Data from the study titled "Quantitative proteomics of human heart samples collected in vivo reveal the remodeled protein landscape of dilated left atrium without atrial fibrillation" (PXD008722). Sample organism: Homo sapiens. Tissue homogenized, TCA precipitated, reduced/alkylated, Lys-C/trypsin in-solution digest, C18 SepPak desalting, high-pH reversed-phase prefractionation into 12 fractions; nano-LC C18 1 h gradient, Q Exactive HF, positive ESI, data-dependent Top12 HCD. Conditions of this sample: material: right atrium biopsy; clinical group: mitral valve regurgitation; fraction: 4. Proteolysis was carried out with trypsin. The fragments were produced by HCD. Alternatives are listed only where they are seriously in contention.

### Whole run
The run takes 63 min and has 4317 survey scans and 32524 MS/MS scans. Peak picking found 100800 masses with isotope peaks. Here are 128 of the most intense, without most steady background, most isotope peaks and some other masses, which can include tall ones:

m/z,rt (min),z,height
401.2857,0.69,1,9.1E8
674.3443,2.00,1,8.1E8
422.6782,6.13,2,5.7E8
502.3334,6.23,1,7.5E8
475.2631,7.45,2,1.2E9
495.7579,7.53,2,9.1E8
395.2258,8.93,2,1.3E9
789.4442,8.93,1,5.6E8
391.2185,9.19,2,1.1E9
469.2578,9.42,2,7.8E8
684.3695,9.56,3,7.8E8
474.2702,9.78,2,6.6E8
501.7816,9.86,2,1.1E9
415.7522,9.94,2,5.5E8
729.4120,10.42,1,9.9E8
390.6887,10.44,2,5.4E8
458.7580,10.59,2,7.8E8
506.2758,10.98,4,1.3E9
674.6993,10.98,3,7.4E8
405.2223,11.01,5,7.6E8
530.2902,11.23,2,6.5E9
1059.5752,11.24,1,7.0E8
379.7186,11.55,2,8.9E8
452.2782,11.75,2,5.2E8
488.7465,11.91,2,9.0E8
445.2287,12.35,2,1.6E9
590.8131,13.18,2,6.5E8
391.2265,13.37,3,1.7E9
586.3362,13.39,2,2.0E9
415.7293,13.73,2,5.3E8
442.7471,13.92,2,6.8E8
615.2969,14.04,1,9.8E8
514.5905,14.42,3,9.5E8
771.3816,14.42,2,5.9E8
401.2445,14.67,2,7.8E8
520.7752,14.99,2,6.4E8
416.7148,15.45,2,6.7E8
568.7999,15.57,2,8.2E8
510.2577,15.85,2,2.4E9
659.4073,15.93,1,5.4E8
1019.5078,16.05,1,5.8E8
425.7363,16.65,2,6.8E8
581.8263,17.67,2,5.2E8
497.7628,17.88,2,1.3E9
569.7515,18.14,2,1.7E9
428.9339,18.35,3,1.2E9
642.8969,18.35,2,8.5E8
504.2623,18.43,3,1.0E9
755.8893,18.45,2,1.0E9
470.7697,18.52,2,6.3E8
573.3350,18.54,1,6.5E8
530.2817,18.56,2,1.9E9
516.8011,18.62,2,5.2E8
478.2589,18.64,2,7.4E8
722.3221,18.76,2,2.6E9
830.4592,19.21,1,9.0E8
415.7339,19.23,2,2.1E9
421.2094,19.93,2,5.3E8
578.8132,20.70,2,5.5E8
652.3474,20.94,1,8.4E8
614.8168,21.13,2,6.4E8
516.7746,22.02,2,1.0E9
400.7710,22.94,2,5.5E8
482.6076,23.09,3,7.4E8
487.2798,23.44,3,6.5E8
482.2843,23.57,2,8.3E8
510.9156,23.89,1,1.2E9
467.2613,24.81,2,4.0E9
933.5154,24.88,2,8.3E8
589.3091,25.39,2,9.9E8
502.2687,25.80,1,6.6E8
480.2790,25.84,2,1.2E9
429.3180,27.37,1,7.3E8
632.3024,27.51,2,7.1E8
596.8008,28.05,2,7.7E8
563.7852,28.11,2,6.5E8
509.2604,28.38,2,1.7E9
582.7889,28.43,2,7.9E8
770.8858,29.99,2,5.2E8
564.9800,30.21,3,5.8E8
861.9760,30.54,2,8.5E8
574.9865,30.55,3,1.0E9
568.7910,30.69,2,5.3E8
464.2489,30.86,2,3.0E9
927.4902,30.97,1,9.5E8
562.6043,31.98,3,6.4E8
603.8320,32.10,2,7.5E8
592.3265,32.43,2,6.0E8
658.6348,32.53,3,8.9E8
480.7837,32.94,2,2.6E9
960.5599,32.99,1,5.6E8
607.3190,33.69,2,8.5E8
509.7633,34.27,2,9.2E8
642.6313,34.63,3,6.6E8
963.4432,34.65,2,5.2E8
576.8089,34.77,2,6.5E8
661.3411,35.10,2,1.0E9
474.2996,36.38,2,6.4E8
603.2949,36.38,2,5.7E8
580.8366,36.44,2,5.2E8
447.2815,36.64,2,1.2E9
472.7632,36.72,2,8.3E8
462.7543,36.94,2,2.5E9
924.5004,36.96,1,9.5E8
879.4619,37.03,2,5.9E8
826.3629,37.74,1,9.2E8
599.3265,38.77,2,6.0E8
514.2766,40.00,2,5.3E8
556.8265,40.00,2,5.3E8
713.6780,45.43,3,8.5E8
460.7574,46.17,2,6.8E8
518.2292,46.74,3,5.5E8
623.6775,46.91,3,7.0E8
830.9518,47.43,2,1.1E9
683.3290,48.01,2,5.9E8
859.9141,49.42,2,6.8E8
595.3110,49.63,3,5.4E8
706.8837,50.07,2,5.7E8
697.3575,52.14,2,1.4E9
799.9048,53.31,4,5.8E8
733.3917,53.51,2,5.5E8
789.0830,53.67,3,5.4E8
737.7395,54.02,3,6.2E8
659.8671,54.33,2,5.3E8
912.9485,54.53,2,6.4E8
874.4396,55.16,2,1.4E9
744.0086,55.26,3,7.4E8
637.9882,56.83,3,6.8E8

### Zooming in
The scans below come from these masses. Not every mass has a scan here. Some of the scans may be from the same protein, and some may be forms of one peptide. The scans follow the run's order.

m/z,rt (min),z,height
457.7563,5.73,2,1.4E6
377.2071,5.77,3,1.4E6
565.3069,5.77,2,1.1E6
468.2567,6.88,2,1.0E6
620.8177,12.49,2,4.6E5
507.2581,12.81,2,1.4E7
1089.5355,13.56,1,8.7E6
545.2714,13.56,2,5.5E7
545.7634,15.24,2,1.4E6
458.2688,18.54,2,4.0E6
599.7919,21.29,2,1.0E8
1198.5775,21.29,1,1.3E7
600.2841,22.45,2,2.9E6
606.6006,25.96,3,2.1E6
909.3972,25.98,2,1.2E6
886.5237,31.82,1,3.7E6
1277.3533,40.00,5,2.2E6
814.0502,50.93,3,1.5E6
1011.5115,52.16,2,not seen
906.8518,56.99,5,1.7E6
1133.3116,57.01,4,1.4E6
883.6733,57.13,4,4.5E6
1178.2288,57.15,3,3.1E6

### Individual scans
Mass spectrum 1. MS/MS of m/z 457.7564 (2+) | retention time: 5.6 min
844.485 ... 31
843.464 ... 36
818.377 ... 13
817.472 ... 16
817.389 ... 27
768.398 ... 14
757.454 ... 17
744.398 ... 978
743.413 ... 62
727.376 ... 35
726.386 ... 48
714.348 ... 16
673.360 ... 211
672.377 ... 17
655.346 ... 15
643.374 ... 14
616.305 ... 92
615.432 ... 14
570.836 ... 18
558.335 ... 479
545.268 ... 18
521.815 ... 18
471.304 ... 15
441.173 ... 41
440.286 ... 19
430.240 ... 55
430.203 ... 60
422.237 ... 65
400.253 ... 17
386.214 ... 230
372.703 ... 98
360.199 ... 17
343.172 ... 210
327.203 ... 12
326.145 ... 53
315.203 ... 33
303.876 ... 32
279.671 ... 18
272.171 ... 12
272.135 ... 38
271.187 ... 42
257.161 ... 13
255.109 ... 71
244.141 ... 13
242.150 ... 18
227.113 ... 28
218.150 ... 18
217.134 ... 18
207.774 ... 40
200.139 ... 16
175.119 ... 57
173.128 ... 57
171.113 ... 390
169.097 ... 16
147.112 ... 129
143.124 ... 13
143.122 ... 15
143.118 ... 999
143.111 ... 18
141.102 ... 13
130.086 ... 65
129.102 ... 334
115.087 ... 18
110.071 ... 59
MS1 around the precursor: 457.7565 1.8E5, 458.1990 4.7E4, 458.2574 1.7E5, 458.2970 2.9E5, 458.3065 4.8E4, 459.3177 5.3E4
Candidate sequences: {"AVAN(+0.98)SRPAK": "99%"}
Source protein: Vinculin (VCL, P18206)
Ion assignments: 129.102 y1-H2O, 130.086 y1-NH3, 141.102 int(PA-CO), 143.118 a2, 147.112 y1, 169.097 int(PA), 171.113 b2, 200.139 y2-H2O, 218.150 y2, 242.150 b3, 244.141 int(SR), 279.671 y5++, 315.203 y3, 372.703 y7++, 422.237 y8++, 430.203 int(AN(+0.98)SR), 471.304 y4, 558.335 y5, 655.346 y6-H2O, 673.360 y6, 726.386 y7-H2O, 727.376 y7-NH3, 744.398 y7, 768.398 b8, 843.464 y8

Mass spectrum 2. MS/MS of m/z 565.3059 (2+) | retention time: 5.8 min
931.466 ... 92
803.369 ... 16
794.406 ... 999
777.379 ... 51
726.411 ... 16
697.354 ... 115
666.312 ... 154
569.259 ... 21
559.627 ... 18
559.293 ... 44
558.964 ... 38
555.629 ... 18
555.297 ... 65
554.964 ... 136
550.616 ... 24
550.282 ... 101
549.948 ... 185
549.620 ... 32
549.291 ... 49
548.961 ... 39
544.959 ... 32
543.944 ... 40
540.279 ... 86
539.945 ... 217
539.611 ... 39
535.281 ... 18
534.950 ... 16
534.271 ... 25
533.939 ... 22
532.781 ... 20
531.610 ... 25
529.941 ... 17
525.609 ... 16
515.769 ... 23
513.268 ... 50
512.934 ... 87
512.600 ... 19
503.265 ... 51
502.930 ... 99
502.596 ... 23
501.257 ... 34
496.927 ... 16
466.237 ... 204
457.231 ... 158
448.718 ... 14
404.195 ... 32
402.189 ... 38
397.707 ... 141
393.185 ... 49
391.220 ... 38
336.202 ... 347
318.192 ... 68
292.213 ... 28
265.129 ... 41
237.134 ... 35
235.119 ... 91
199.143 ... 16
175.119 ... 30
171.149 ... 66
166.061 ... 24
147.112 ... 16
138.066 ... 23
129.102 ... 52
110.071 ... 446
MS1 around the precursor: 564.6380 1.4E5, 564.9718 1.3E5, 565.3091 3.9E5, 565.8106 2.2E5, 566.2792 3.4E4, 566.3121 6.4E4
Candidate sequences: {"VVHPHRPC(+57.02)K": "99%"}
Source protein: Unconventional myosin-Ic (MYO1C, O00159)
Ion assignments: 110.071 immonium H, 129.102 y1-H2O, 147.112 y1, 171.149 a2, 199.143 b2, 235.119 int(HP), 237.134 int(VH), 318.192 b3-H2O, 336.202 b3, 391.220 int(PHR), 397.707 y6++, 404.195 y3, 466.237 y7++, 515.769 y8++, 697.354 y5, 726.411 b6, 777.379 y6-NH3, 794.406 y6, 931.466 y7

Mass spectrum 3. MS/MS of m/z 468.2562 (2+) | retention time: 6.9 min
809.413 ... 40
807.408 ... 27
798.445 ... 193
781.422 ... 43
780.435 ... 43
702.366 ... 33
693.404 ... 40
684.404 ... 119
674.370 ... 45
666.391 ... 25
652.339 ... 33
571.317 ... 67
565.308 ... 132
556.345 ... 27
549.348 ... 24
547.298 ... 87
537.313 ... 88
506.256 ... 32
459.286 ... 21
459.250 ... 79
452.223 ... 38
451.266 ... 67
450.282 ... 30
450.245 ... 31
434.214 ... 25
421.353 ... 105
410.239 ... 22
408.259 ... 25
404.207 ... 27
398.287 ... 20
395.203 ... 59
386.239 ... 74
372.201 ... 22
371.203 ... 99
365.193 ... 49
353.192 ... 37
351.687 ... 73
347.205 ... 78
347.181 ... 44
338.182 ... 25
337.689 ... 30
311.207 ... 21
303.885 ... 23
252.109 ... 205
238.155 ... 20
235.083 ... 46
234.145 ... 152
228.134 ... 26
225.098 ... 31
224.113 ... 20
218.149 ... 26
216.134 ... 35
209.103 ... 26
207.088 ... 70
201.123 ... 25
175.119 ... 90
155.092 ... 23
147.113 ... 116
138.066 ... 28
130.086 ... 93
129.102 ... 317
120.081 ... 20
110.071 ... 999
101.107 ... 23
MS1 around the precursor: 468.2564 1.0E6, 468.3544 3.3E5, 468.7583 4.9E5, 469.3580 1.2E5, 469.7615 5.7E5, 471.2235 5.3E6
Candidate sequences: {"HNLSLHSK": "99%"}
Source protein: Forkhead box protein O1 (FOXO1, Q12778) (or a close relative)
Ion assignments: 101.107 immonium K, 110.071 immonium H, 129.102 y1-H2O, 130.086 y1-NH3, 147.113 y1, 201.123 int(LS), 207.088 int(HS-H2O), 216.134 y2-H2O, 224.113 a2, 225.098 int(HS), 228.134 int(NL), 234.145 y2, 235.083 b2-NH3, 252.109 b2, 338.182 int(SLH), 347.181 b3-H2O, 351.687 b6++, 353.192 y3-H2O, 365.193 b3, 371.203 y3, 395.203 b7++, 434.214 b4-H2O, 451.266 int(LSLH), 452.223 b4, 459.250 parent-H2O++, 537.313 a5, 547.298 b5-H2O, 565.308 b5, 571.317 y5, 666.391 y6-H2O, 674.370 a6, 684.404 y6, 702.366 b6, 780.435 y7-H2O, 781.422 y7-NH3, 798.445 y7

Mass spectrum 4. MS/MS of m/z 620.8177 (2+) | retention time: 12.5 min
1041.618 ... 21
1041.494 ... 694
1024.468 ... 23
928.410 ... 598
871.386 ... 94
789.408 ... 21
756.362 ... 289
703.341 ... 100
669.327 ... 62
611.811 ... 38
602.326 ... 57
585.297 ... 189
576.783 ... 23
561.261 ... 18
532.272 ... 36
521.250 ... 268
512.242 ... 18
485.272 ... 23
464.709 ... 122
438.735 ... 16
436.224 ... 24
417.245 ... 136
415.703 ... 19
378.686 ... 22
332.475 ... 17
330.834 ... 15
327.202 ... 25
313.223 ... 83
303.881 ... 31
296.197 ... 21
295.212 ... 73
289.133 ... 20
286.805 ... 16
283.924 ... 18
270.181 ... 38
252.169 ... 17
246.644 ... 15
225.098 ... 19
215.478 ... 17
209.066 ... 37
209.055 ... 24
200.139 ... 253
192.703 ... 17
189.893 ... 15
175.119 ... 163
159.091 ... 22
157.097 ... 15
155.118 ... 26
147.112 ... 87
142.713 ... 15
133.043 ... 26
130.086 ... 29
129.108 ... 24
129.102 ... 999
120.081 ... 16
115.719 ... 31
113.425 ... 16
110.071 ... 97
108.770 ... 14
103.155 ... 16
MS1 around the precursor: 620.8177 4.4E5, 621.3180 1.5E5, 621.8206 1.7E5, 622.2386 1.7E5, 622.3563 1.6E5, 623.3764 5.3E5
Candidate sequences: {"AKLGDSHDLQ(+0.98)R": "98%"}
Source protein: Spectrin alpha chain, non-erythrocytic 1 (SPTAN1, Q13813)
Ion assignments: 110.071 immonium H, 175.119 y1, 200.139 b2, 225.098 int(SH), 295.212 b3-H2O, 296.197 b3-NH3, 313.223 b3, 378.686 y6++, 417.245 y3, 464.709 y8++, 485.272 b5, 512.242 y9-H2O++, 521.250 y9++, 532.272 y4, 576.783 y10-NH3++, 585.297 y10++, 611.811 parent-H2O++, 669.327 y5, 756.362 y6, 871.386 y7, 928.410 y8, 1024.468 y9-NH3, 1041.494 y9

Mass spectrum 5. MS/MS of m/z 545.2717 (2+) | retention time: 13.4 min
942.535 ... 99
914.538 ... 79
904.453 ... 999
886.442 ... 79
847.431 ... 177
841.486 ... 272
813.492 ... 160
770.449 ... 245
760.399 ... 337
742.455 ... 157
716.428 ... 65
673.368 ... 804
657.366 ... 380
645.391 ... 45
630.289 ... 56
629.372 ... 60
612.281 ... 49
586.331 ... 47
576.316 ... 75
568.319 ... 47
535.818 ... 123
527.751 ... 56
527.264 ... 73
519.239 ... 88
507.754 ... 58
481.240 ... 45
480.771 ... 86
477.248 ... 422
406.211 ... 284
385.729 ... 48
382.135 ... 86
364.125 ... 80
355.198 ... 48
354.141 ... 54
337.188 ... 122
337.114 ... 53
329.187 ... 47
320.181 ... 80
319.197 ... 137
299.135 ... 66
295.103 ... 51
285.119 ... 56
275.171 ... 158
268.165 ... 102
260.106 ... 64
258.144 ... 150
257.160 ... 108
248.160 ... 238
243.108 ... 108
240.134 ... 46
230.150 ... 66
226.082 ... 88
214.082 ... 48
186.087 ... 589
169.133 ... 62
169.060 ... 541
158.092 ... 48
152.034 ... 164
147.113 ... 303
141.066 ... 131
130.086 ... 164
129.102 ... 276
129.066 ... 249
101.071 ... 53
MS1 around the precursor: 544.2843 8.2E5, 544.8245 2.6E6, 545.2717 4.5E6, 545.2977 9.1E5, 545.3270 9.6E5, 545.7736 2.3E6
Candidate sequences: {"GQGSSPVAMQK": "99%"}
Source protein: Vinculin (VCL, P18206)
Ion assignments: 101.071 immonium Q, 129.102 y1-H2O, 130.086 y1-NH3, 147.113 y1, 158.092 a2, 169.060 b2-NH3, 186.087 b2, 226.082 b3-NH3, 243.108 b3, 257.160 y2-H2O, 258.144 y2-NH3, 260.106 int(MQ), 268.165 int(PVA), 275.171 y2, 337.188 y6++, 355.198 int(SPVA), 406.211 y3, 477.248 y4, 507.754 y10-H2O++, 527.264 int(PVAMQ), 576.316 y5, 673.368 y6, 760.399 y7, 847.431 y8, 886.442 y9-H2O, 904.453 y9
Probably mixed in: RTAAVSAIATK (2+), giving 248.160 y2, 319.197 y3, 586.331 b6, 657.366 b7, 770.449 b8, 841.486 b9, 942.535 b10

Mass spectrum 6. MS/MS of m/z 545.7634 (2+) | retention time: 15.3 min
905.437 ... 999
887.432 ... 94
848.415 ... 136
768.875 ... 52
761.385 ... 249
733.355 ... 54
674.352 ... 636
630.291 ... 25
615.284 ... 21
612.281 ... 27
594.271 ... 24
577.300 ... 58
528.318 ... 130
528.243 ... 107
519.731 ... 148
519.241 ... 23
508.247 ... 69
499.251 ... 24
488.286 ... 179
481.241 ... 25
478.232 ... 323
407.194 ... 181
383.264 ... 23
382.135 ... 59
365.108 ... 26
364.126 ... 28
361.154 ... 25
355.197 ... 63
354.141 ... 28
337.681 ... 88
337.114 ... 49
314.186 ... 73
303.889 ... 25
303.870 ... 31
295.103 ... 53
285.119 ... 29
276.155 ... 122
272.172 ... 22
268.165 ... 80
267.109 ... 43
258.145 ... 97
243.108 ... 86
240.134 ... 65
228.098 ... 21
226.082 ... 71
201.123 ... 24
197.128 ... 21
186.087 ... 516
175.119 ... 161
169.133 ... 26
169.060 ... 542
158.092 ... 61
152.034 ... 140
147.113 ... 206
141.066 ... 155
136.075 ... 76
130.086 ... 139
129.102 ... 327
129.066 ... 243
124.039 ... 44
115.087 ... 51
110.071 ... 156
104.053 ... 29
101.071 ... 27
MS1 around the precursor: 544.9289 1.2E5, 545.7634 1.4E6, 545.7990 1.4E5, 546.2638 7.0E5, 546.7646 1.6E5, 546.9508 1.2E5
Against scan 5, the neutral mass is about 0.98 Da heavier. Shared peaks include scan 5's b2, b3 and y1. Shifted by that mass: that scan's y2 to 276.155, y3 to 407.194, y4 to 478.232, y5 to 577.300, y6 to 674.352.
Candidate sequences: {"GQGSSPVAMQ(+0.98)K": "99%"}
Source protein: Vinculin (VCL, P18206)
Ion assignments: 101.071 immonium Q, 104.053 immonium M, 129.102 y1-H2O, 130.086 y1-NH3, 147.113 y1, 158.092 a2, 169.060 b2-NH3, 169.133 int(PV-CO), 186.087 b2, 197.128 int(PV), 226.082 b3-NH3, 243.108 b3, 258.145 y2-H2O, 268.165 int(PVA), 276.155 y2, 337.681 y6++, 355.197 int(SPVA), 407.194 y3, 478.232 y4, 508.247 y10-H2O++, 577.300 y5, 674.352 y6, 761.385 y7, 848.415 y8, 887.432 y9-H2O, 905.437 y9

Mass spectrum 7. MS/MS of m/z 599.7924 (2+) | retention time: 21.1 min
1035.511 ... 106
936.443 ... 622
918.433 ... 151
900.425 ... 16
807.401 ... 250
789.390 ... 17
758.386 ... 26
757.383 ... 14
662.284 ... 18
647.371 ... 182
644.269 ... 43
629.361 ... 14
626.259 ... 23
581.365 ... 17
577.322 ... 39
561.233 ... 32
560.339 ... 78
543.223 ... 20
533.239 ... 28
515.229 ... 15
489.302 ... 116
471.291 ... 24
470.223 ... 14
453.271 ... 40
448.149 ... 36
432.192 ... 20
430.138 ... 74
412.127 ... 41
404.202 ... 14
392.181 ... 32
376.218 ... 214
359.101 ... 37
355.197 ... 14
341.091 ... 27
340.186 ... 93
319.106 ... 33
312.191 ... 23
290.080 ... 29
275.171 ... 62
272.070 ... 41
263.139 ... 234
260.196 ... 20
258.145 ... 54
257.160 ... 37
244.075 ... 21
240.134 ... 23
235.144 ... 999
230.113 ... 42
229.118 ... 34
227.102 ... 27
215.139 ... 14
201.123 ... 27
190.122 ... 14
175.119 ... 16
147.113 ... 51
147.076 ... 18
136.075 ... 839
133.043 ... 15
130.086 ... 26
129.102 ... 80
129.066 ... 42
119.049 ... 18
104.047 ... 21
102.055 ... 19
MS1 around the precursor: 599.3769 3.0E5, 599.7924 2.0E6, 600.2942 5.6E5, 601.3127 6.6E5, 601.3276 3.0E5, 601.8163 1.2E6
Candidate sequences: {"YVEC(+57.02)SALTQK": "99%"}
Source protein: Cell division control protein 42 homolog (CDC42, P60953) (or a close relative)
Ion assignments: 102.055 immonium E, 129.102 y1-H2O, 130.086 y1-NH3, 133.043 immonium C(cam), 136.075 immonium Y, 147.113 y1, 201.123 int(VE-CO), 215.139 int(LT), 229.118 int(VE), 230.113 int(TQ), 235.144 a2, 257.160 y2-H2O, 258.145 y2-NH3, 263.139 b2, 272.070 int(EC(+57.02)-H2O), 275.171 y2, 290.080 int(EC(+57.02)), 319.106 int(C(+57.02)SA), 376.218 y3, 392.181 b3, 404.202 y7++, 432.192 int(C(+57.02)SAL), 448.149 int(EC(+57.02)SA), 471.291 y4-H2O, 489.302 y4, 560.339 y5, 629.361 y6-H2O, 647.371 y6, 789.390 y7-H2O, 807.401 y7, 918.433 y8-H2O, 936.443 y8, 1035.511 y9

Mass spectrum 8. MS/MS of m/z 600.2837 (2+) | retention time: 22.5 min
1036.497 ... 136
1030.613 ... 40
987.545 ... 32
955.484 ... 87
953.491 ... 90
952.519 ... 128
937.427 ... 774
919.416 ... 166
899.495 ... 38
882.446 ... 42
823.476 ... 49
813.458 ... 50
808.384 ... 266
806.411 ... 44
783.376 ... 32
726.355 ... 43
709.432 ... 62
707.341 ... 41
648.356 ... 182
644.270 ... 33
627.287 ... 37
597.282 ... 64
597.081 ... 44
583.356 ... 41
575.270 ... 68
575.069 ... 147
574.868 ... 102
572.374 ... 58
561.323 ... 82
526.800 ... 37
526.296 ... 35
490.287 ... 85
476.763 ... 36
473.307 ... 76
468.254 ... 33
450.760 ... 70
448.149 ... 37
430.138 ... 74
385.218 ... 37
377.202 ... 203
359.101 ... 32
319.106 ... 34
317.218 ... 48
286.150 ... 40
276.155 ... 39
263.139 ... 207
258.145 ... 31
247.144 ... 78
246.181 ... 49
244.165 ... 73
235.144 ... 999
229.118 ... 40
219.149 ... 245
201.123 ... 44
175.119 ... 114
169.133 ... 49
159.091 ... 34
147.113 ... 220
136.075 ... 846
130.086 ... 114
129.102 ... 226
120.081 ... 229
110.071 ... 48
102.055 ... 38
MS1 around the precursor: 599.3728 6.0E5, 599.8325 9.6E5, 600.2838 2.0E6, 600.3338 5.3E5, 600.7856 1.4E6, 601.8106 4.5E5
Compared with scan 7, the neutral mass is about 0.98 Da heavier. The peaks in common include scan 7's b2 and y1. Shifted by that mass: scan 7's y2 to 276.155, y3 to 377.202, y4 to 490.287, y5 to 561.323, y6 to 648.356.
Candidate sequences: {"YVEC(+57.02)SALTQ(+0.98)K": "99%"}
Source protein: Cell division control protein 42 homolog (CDC42, P60953) (or a close relative)
Ion assignments: 102.055 immonium E, 129.102 y1-H2O, 130.086 y1-NH3, 136.075 immonium Y, 147.113 y1, 201.123 int(VE-CO), 229.118 int(VE), 235.144 a2, 258.145 y2-H2O, 263.139 b2, 276.155 y2, 319.106 int(C(+57.02)SA), 377.202 y3, 448.149 int(EC(+57.02)SA), 490.287 y4, 561.323 y5, 648.356 y6, 808.384 y7, 919.416 y8-H2O, 937.427 y8, 1036.497 y9

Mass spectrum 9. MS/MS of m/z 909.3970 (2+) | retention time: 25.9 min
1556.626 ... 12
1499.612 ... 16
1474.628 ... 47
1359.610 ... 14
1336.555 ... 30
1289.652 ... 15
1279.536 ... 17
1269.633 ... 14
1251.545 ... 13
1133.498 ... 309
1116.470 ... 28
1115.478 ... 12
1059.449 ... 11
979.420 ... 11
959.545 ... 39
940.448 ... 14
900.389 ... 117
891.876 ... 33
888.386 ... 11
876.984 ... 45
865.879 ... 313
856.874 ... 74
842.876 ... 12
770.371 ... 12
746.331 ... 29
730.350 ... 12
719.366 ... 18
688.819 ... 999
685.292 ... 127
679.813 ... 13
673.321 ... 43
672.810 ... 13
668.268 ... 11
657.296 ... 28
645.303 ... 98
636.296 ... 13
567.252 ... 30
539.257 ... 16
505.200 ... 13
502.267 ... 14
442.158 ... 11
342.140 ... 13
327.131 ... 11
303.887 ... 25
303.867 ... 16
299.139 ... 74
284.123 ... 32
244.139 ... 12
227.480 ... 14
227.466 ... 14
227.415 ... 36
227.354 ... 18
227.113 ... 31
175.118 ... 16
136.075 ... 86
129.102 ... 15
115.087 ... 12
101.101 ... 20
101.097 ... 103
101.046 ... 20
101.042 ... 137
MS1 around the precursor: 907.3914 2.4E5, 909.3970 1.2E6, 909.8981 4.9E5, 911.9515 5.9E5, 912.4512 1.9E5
Candidate sequences: {"YYDSRPGGYGYGYGRS": "99%"}
Source protein: RNA-binding protein 3 (RBM3, P98179)
Ion assignments: 136.075 immonium Y, 244.139 y2-H2O, 299.139 a2, 327.131 b2, 442.158 b3, 539.257 y5, 567.252 y11++, 636.296 y12-H2O++, 645.303 y12++, 657.296 a5, 668.268 b5-NH3, 679.813 y13-H2O++, 685.292 b5, 688.819 y13++, 746.331 y14++, 856.874 b15++, 900.389 parent-H2O++, 979.420 y9, 1059.449 b9, 1115.478 y11-H2O, 1116.470 b10, 1133.498 y11, 1251.545 a11, 1279.536 b11, 1336.555 b12, 1359.610 y13-NH3, 1474.628 y14-NH3, 1499.612 b13, 1556.626 b14

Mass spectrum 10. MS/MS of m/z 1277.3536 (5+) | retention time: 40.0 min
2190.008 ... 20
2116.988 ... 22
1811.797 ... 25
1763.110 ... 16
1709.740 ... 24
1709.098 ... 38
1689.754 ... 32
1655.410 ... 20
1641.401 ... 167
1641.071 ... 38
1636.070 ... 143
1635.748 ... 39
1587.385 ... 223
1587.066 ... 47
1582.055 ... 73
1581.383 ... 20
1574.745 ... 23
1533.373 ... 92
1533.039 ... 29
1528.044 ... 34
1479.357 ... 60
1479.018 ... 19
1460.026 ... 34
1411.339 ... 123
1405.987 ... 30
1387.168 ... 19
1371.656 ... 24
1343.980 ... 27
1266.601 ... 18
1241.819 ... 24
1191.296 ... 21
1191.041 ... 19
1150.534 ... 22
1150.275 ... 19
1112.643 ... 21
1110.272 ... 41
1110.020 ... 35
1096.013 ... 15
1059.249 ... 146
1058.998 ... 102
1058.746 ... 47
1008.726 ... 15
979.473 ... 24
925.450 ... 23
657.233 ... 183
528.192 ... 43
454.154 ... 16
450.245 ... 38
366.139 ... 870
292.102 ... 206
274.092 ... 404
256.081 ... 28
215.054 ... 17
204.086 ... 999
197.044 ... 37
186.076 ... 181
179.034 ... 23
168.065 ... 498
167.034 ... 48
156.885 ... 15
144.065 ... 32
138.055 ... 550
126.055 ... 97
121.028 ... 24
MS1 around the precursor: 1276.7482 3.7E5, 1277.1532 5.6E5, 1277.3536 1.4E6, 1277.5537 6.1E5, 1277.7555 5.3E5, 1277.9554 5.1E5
Candidate sequences: no peptide assigned

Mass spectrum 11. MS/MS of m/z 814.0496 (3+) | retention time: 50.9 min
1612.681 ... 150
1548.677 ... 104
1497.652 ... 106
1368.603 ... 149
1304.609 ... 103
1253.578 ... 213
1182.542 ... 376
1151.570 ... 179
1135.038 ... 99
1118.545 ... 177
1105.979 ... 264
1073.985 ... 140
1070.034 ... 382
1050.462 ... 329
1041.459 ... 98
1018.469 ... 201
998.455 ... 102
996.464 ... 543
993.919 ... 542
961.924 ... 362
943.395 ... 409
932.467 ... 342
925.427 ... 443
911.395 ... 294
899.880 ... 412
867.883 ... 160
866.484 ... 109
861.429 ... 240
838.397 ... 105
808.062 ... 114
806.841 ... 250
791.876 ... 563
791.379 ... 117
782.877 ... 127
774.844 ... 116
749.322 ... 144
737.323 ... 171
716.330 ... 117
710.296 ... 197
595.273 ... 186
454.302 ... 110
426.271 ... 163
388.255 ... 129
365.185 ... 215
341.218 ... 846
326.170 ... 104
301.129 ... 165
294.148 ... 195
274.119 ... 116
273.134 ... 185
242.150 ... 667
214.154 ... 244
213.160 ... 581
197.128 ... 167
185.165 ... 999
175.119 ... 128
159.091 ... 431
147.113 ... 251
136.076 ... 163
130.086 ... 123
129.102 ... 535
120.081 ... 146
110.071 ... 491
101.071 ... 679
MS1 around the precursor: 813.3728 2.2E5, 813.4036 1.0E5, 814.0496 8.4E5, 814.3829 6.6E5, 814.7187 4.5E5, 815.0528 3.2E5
Candidate sequences: {"VLQLTSWDEDAWASKDTEAM(+15.99)K": "99%"}
Source protein: Vinculin (VCL, P18206)
Ion assignments: 101.071 immonium Q, 129.102 y1-H2O, 130.086 y1-NH3, 147.113 y1, 159.091 immonium W, 185.165 a2, 213.160 b2, 214.154 int(LQ-CO), 242.150 int(LQ), 274.119 int(SW), 294.148 y2, 341.218 b3, 365.185 y3, 454.302 b4, 595.273 y5, 710.296 y6, 749.322 y13++, 774.844 y14-CH4SO++, 806.841 y14++, 838.397 y7, 861.429 y8-CH4SO, 867.883 y15-CH4SO++, 899.880 y15++, 911.395 y16-CH4SO++, 925.427 y8, 932.467 y9-CH4SO, 943.395 y16++, 961.924 y17-CH4SO++, 993.919 y17++, 996.464 y9, 1018.469 y18-CH4SO++, 1041.459 y18-H2O++, 1050.462 y18++, 1105.979 y19-NH3++, 1118.545 y10-CH4SO, 1182.542 y10, 1253.578 y11, 1304.609 y12-CH4SO, 1368.603 y12, 1497.652 y13, 1548.677 y14-CH4SO, 1612.681 y14

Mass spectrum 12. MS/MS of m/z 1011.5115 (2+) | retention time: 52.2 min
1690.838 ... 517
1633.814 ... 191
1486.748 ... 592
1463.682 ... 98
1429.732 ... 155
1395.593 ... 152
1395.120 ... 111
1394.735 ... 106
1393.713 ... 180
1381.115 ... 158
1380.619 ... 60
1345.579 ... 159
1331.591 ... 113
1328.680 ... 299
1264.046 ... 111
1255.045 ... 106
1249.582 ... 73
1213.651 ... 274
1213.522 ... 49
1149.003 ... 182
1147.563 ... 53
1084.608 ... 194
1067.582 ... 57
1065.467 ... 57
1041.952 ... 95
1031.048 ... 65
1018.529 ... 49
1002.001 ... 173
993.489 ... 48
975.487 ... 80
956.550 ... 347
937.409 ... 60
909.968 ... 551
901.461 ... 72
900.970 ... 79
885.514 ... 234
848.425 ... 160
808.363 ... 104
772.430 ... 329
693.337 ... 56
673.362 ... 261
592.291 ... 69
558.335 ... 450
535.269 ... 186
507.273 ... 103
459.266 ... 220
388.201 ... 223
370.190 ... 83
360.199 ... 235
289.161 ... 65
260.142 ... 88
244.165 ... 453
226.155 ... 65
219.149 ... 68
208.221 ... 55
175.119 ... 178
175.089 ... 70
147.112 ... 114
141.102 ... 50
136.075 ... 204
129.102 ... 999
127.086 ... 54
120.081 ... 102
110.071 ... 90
Candidate sequences: {"AMKGFGTDEQAIVDVVANR with an M+1 precursor": "99%"}
Source protein: Annexin A7 (ANXA7, P20073)
Ion assignments: 120.081 immonium F, 175.089 a2, 175.119 y1, 260.142 int(MK), 289.161 y2, 360.199 y3, 370.190 b4-H2O, 388.201 b4, 459.266 y4, 507.273 a5, 535.269 b5, 558.335 y5, 592.291 b6, 673.362 y6, 693.337 b7, 772.430 y7, 808.363 b8, 885.514 y8, 900.970 y17-H2O++, 901.461 y17-NH3++, 909.968 y17++, 937.409 b9, 956.550 y9, 975.487 y18++, 1002.001 parent-H2O++, 1065.467 b10, 1067.582 y10-NH3, 1084.608 y10, 1213.651 y11, 1249.582 b12, 1328.680 y12, 1429.732 y13, 1463.682 b14, 1486.748 y14, 1633.814 y15, 1690.838 y16

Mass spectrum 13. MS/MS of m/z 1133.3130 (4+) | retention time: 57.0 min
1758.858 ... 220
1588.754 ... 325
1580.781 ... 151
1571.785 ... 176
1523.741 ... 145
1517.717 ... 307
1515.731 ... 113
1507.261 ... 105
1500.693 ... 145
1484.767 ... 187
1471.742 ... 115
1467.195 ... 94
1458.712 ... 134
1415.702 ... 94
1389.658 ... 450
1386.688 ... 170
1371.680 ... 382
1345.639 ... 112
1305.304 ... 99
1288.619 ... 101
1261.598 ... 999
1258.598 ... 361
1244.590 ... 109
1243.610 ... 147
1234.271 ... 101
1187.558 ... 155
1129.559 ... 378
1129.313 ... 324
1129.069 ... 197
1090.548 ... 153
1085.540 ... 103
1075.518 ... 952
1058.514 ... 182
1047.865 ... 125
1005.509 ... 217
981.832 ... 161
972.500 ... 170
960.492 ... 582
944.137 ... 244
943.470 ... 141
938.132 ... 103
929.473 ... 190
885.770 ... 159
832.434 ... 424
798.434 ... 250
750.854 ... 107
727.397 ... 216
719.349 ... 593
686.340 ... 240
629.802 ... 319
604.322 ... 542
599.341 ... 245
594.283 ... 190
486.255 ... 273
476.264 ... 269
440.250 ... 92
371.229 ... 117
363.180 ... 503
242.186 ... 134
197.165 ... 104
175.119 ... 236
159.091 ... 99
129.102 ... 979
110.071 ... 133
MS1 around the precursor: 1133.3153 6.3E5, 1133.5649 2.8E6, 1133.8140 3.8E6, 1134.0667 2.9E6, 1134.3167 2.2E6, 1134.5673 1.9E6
Candidate sequences: {"KIEDLGAAMEEALILDNKYTEHSTVGLAQQWDQLDQLGMR": "99%"}
Source protein: Spectrin alpha chain, non-erythrocytic 1 (SPTAN1, Q13813)
Ion assignments: 110.071 immonium H, 159.091 immonium W, 175.119 y1, 242.186 b2, 363.180 y3, 371.229 b3, 476.264 y4, 486.255 b4, 594.283 b11++, 599.341 b5, 604.322 y5, 629.802 b12++, 686.340 b13++, 719.349 y6, 727.397 b7, 750.854 y12-NH3++, 798.434 b8, 832.434 y7, 929.473 b9, 943.470 y8-NH3, 960.492 y8, 1047.865 b29+++, 1058.514 b10, 1075.518 y9, 1090.548 b30+++, 1187.558 b11, 1258.598 b12, 1261.598 y10, 1288.619 y22++, 1371.680 b13, 1386.688 b25++, 1389.658 y11, 1467.195 y25++, 1471.742 b27++, 1484.767 b14, 1500.693 y12-NH3, 1507.261 b28++, 1517.717 y12, 1523.741 y26++, 1588.754 y13, 1758.858 y15

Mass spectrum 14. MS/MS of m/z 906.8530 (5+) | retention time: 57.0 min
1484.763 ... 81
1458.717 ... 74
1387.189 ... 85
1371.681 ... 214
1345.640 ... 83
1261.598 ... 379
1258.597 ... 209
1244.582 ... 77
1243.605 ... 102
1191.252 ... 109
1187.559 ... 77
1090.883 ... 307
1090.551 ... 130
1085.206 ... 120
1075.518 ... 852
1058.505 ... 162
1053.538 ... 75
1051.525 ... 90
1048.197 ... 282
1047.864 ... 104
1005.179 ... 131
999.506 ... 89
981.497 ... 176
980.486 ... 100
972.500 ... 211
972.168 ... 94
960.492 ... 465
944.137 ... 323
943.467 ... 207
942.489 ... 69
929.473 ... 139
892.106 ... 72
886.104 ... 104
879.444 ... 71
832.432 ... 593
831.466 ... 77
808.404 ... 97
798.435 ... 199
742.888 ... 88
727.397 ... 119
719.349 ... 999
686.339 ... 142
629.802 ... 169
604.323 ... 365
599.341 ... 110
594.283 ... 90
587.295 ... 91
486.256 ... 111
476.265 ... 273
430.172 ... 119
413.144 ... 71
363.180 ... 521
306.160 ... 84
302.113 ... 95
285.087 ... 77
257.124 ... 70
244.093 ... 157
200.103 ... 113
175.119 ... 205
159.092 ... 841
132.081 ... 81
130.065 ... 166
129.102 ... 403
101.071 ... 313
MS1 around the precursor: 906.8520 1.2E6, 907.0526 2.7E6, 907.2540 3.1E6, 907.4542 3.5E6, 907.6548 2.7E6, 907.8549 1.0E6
The same neutral mass as scan 13, at another charge and at about the same time. Shared peaks include scan 13's y3, y4, y5, y6, y7, y8, y9 and y10.
Candidate sequences: {"KIEDLGAAMEEALILDNKYTEHSTVGLAQQWDQLDQLGMR": "99%"}
Source protein: Spectrin alpha chain, non-erythrocytic 1 (SPTAN1, Q13813)
Ion assignments: 101.071 immonium Q, 159.092 immonium W, 175.119 y1, 200.103 int(AQ), 244.093 int(DQ), 257.124 int(QQ), 302.113 int(WD), 306.160 y2, 363.180 y3, 430.172 int(QWD), 476.265 y4, 486.256 b4, 587.295 y5-NH3, 594.283 b11++, 599.341 b5, 604.323 y5, 629.802 b12++, 686.339 b13++, 719.349 y6, 727.397 b7, 742.888 b14++, 798.435 b8, 832.432 y7, 929.473 b9, 942.489 y8-H2O, 943.467 y8-NH3, 960.492 y8, 981.497 b27+++, 1005.179 b28+++, 1047.864 b29+++, 1048.197 b29+++ M+1, 1075.518 y9, 1090.551 b30+++, 1090.883 b30+++ M+1, 1187.559 b11, 1244.582 y10-NH3, 1258.597 b12, 1261.598 y10, 1371.681 b13, 1484.763 b14

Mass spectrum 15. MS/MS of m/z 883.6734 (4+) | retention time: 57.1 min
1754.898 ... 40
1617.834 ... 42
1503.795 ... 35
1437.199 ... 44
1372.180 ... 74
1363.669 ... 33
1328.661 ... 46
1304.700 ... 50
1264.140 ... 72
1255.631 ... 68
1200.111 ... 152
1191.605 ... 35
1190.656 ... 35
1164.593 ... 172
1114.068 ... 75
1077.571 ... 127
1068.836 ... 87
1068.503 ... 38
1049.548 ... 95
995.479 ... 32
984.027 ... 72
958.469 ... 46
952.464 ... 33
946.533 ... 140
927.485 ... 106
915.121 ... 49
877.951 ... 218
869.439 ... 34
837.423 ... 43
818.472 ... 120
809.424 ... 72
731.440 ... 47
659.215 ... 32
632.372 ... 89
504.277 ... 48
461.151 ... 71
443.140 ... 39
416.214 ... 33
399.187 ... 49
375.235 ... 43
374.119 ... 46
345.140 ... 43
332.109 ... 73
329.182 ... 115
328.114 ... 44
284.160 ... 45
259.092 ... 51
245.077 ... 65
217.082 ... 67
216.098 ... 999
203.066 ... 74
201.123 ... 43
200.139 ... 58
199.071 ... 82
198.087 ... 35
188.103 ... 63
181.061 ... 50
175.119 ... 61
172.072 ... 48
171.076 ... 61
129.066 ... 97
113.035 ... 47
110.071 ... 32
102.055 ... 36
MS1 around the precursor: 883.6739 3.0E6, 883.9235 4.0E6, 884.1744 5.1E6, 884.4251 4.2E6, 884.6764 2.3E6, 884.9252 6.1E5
Candidate sequences: {"TNISDEESEQATEMLVHNAQNLMQSVKETVR": "99%"}
Source protein: Vinculin (VCL, P18206)
Ion assignments: 102.055 immonium E, 110.071 immonium H, 175.119 y1, 188.103 a2, 198.087 b2-H2O, 199.071 b2-NH3, 201.123 int(IS), 203.066 int(SD), 216.098 b2, 217.082 int(ES), 245.077 int(DE), 259.092 int(EE), 329.182 b3, 332.109 int(SDE), 345.140 int(SEQ), 374.119 int(DEE), 375.235 y3, 399.187 b4-NH3, 416.214 b4, 461.151 int(SDEE), 504.277 y4, 632.372 y5, 731.440 y6, 809.424 y14++, 818.472 y7, 869.439 y15-NH3++, 877.951 y15++, 915.121 y24+++, 927.485 y16++, 946.533 y8, 984.027 y17++, 1049.548 y18++, 1068.503 y28+++, 1068.836 y28+++ M+1, 1077.571 y9, 1114.068 y19++, 1164.593 y20++, 1190.656 y10, 1191.605 y21-NH3++, 1200.111 y21++, 1255.631 y22-NH3++, 1264.140 y22++, 1304.700 y11, 1328.661 y23++, 1363.669 y24-NH3++, 1372.180 y24++, 1503.795 y13, 1617.834 y14, 1754.898 y15

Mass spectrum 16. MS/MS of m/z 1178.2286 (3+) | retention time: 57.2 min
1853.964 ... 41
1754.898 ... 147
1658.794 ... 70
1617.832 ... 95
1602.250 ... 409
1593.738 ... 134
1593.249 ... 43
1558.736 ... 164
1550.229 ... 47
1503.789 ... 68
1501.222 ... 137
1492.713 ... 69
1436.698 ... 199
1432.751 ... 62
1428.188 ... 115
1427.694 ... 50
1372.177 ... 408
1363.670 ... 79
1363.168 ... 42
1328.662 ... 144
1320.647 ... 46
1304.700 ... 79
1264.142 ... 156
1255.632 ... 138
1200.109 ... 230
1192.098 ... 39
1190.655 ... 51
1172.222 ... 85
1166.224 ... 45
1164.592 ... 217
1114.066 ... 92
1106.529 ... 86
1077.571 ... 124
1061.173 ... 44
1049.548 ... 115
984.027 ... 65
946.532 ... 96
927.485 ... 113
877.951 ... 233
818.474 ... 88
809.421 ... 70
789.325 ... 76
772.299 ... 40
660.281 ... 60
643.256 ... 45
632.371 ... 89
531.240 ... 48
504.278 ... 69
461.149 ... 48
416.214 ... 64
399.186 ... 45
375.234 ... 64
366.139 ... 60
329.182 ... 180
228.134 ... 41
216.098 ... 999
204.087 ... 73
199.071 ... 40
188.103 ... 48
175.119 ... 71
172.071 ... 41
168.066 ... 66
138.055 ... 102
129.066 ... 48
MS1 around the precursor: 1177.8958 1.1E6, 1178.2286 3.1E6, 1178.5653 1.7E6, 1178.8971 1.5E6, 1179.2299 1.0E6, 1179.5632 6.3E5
Candidate sequences: {"TNISDEESEQATEMLVHNAQNLMQSVKETVR with an M+1 precursor": "99%"}
Source protein: Vinculin (VCL, P18206)
Ion assignments: 175.119 y1, 188.103 a2, 199.071 b2-NH3, 216.098 b2, 228.134 int(NI), 329.182 b3, 375.234 y3, 399.186 b4-NH3, 416.214 b4, 461.149 int(SDEE), 504.278 y4, 531.240 b5, 632.371 y5, 643.256 b6-NH3, 660.281 b6, 772.299 b7-NH3, 789.325 b7, 809.421 y14++, 818.474 y7, 877.951 y15++, 927.485 y16++, 946.532 y8, 984.027 y17++, 1049.548 y18++, 1077.571 y9, 1114.066 y19++, 1164.592 y20++, 1172.222 parent-NH3+++, 1190.655 y10, 1200.109 y21++, 1255.632 y22-NH3++, 1264.142 y22++, 1304.700 y11, 1328.662 y23++, 1363.168 y24-H2O++, 1363.670 y24-NH3++, 1372.177 y24++, 1427.694 y25-H2O++, 1428.188 y25-NH3++, 1432.751 y12, 1436.698 y25++, 1492.713 y26-NH3++, 1501.222 y26++, 1503.789 y13, 1550.229 y27-NH3++, 1558.736 y27++, 1593.249 y28-H2O++, 1593.738 y28-NH3++, 1602.250 y28++, 1617.832 y14, 1658.794 y29++, 1754.898 y15, 1853.964 y16

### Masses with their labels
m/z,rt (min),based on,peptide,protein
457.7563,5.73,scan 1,AVAN(+0.98)SRPAK,VCL
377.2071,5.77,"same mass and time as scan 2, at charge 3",VVHPHRPC(+57.02)K,MYO1C
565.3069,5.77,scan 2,VVHPHRPC(+57.02)K,MYO1C
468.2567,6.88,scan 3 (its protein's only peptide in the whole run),HNLSLHSK,FOXO1 (or a close relative) (rests on one peptide)
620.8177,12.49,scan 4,AKLGDSHDLQ(+0.98)R,SPTAN1
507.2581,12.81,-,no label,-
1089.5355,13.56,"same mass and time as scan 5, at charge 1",GQGSSPVAMQK,VCL
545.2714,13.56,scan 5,GQGSSPVAMQK,VCL
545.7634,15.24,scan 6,GQGSSPVAMQ(+0.98)K,VCL
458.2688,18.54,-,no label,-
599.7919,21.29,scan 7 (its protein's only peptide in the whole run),YVEC(+57.02)SALTQK,CDC42 (or a close relative) (rests on one peptide)
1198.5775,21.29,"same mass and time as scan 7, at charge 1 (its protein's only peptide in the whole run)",YVEC(+57.02)SALTQK,CDC42 (or a close relative) (rests on one peptide)
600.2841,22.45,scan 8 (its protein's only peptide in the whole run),YVEC(+57.02)SALTQ(+0.98)K,CDC42 (or a close relative) (rests on one peptide)
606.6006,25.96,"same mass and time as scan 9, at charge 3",YYDSRPGGYGYGYGRS,RBM3
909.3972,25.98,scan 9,YYDSRPGGYGYGYGRS,RBM3
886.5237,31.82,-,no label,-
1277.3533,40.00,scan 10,no label,-
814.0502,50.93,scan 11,VLQLTSWDEDAWASKDTEAM(+15.99)K,VCL
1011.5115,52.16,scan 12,AMKGFGTDEQAIVDVVANR with an M+1 precursor,ANXA7
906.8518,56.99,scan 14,KIEDLGAAMEEALILDNKYTEHSTVGLAQQWDQLDQLGMR,SPTAN1
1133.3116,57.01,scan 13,KIEDLGAAMEEALILDNKYTEHSTVGLAQQWDQLDQLGMR,SPTAN1
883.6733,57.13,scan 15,TNISDEESEQATEMLVHNAQNLMQSVKETVR,VCL
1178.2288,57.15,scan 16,TNISDEESEQATEMLVHNAQNLMQSVKETVR with an M+1 precursor,VCL

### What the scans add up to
- Scans 1, 5, 6, 11, 15 and 16: 4 peptides of Vinculin (VCL, P18206). These scans cover residues 247-267, 342-352, 480-488 and 1077-1107 of its 1134 residues.
- Scans 4, 13 and 14: 2 peptides of Spectrin alpha chain, non-erythrocytic 1 (SPTAN1, Q13813). These scans cover residues 1333-1343 and 2264-2303 of its 2472 residues.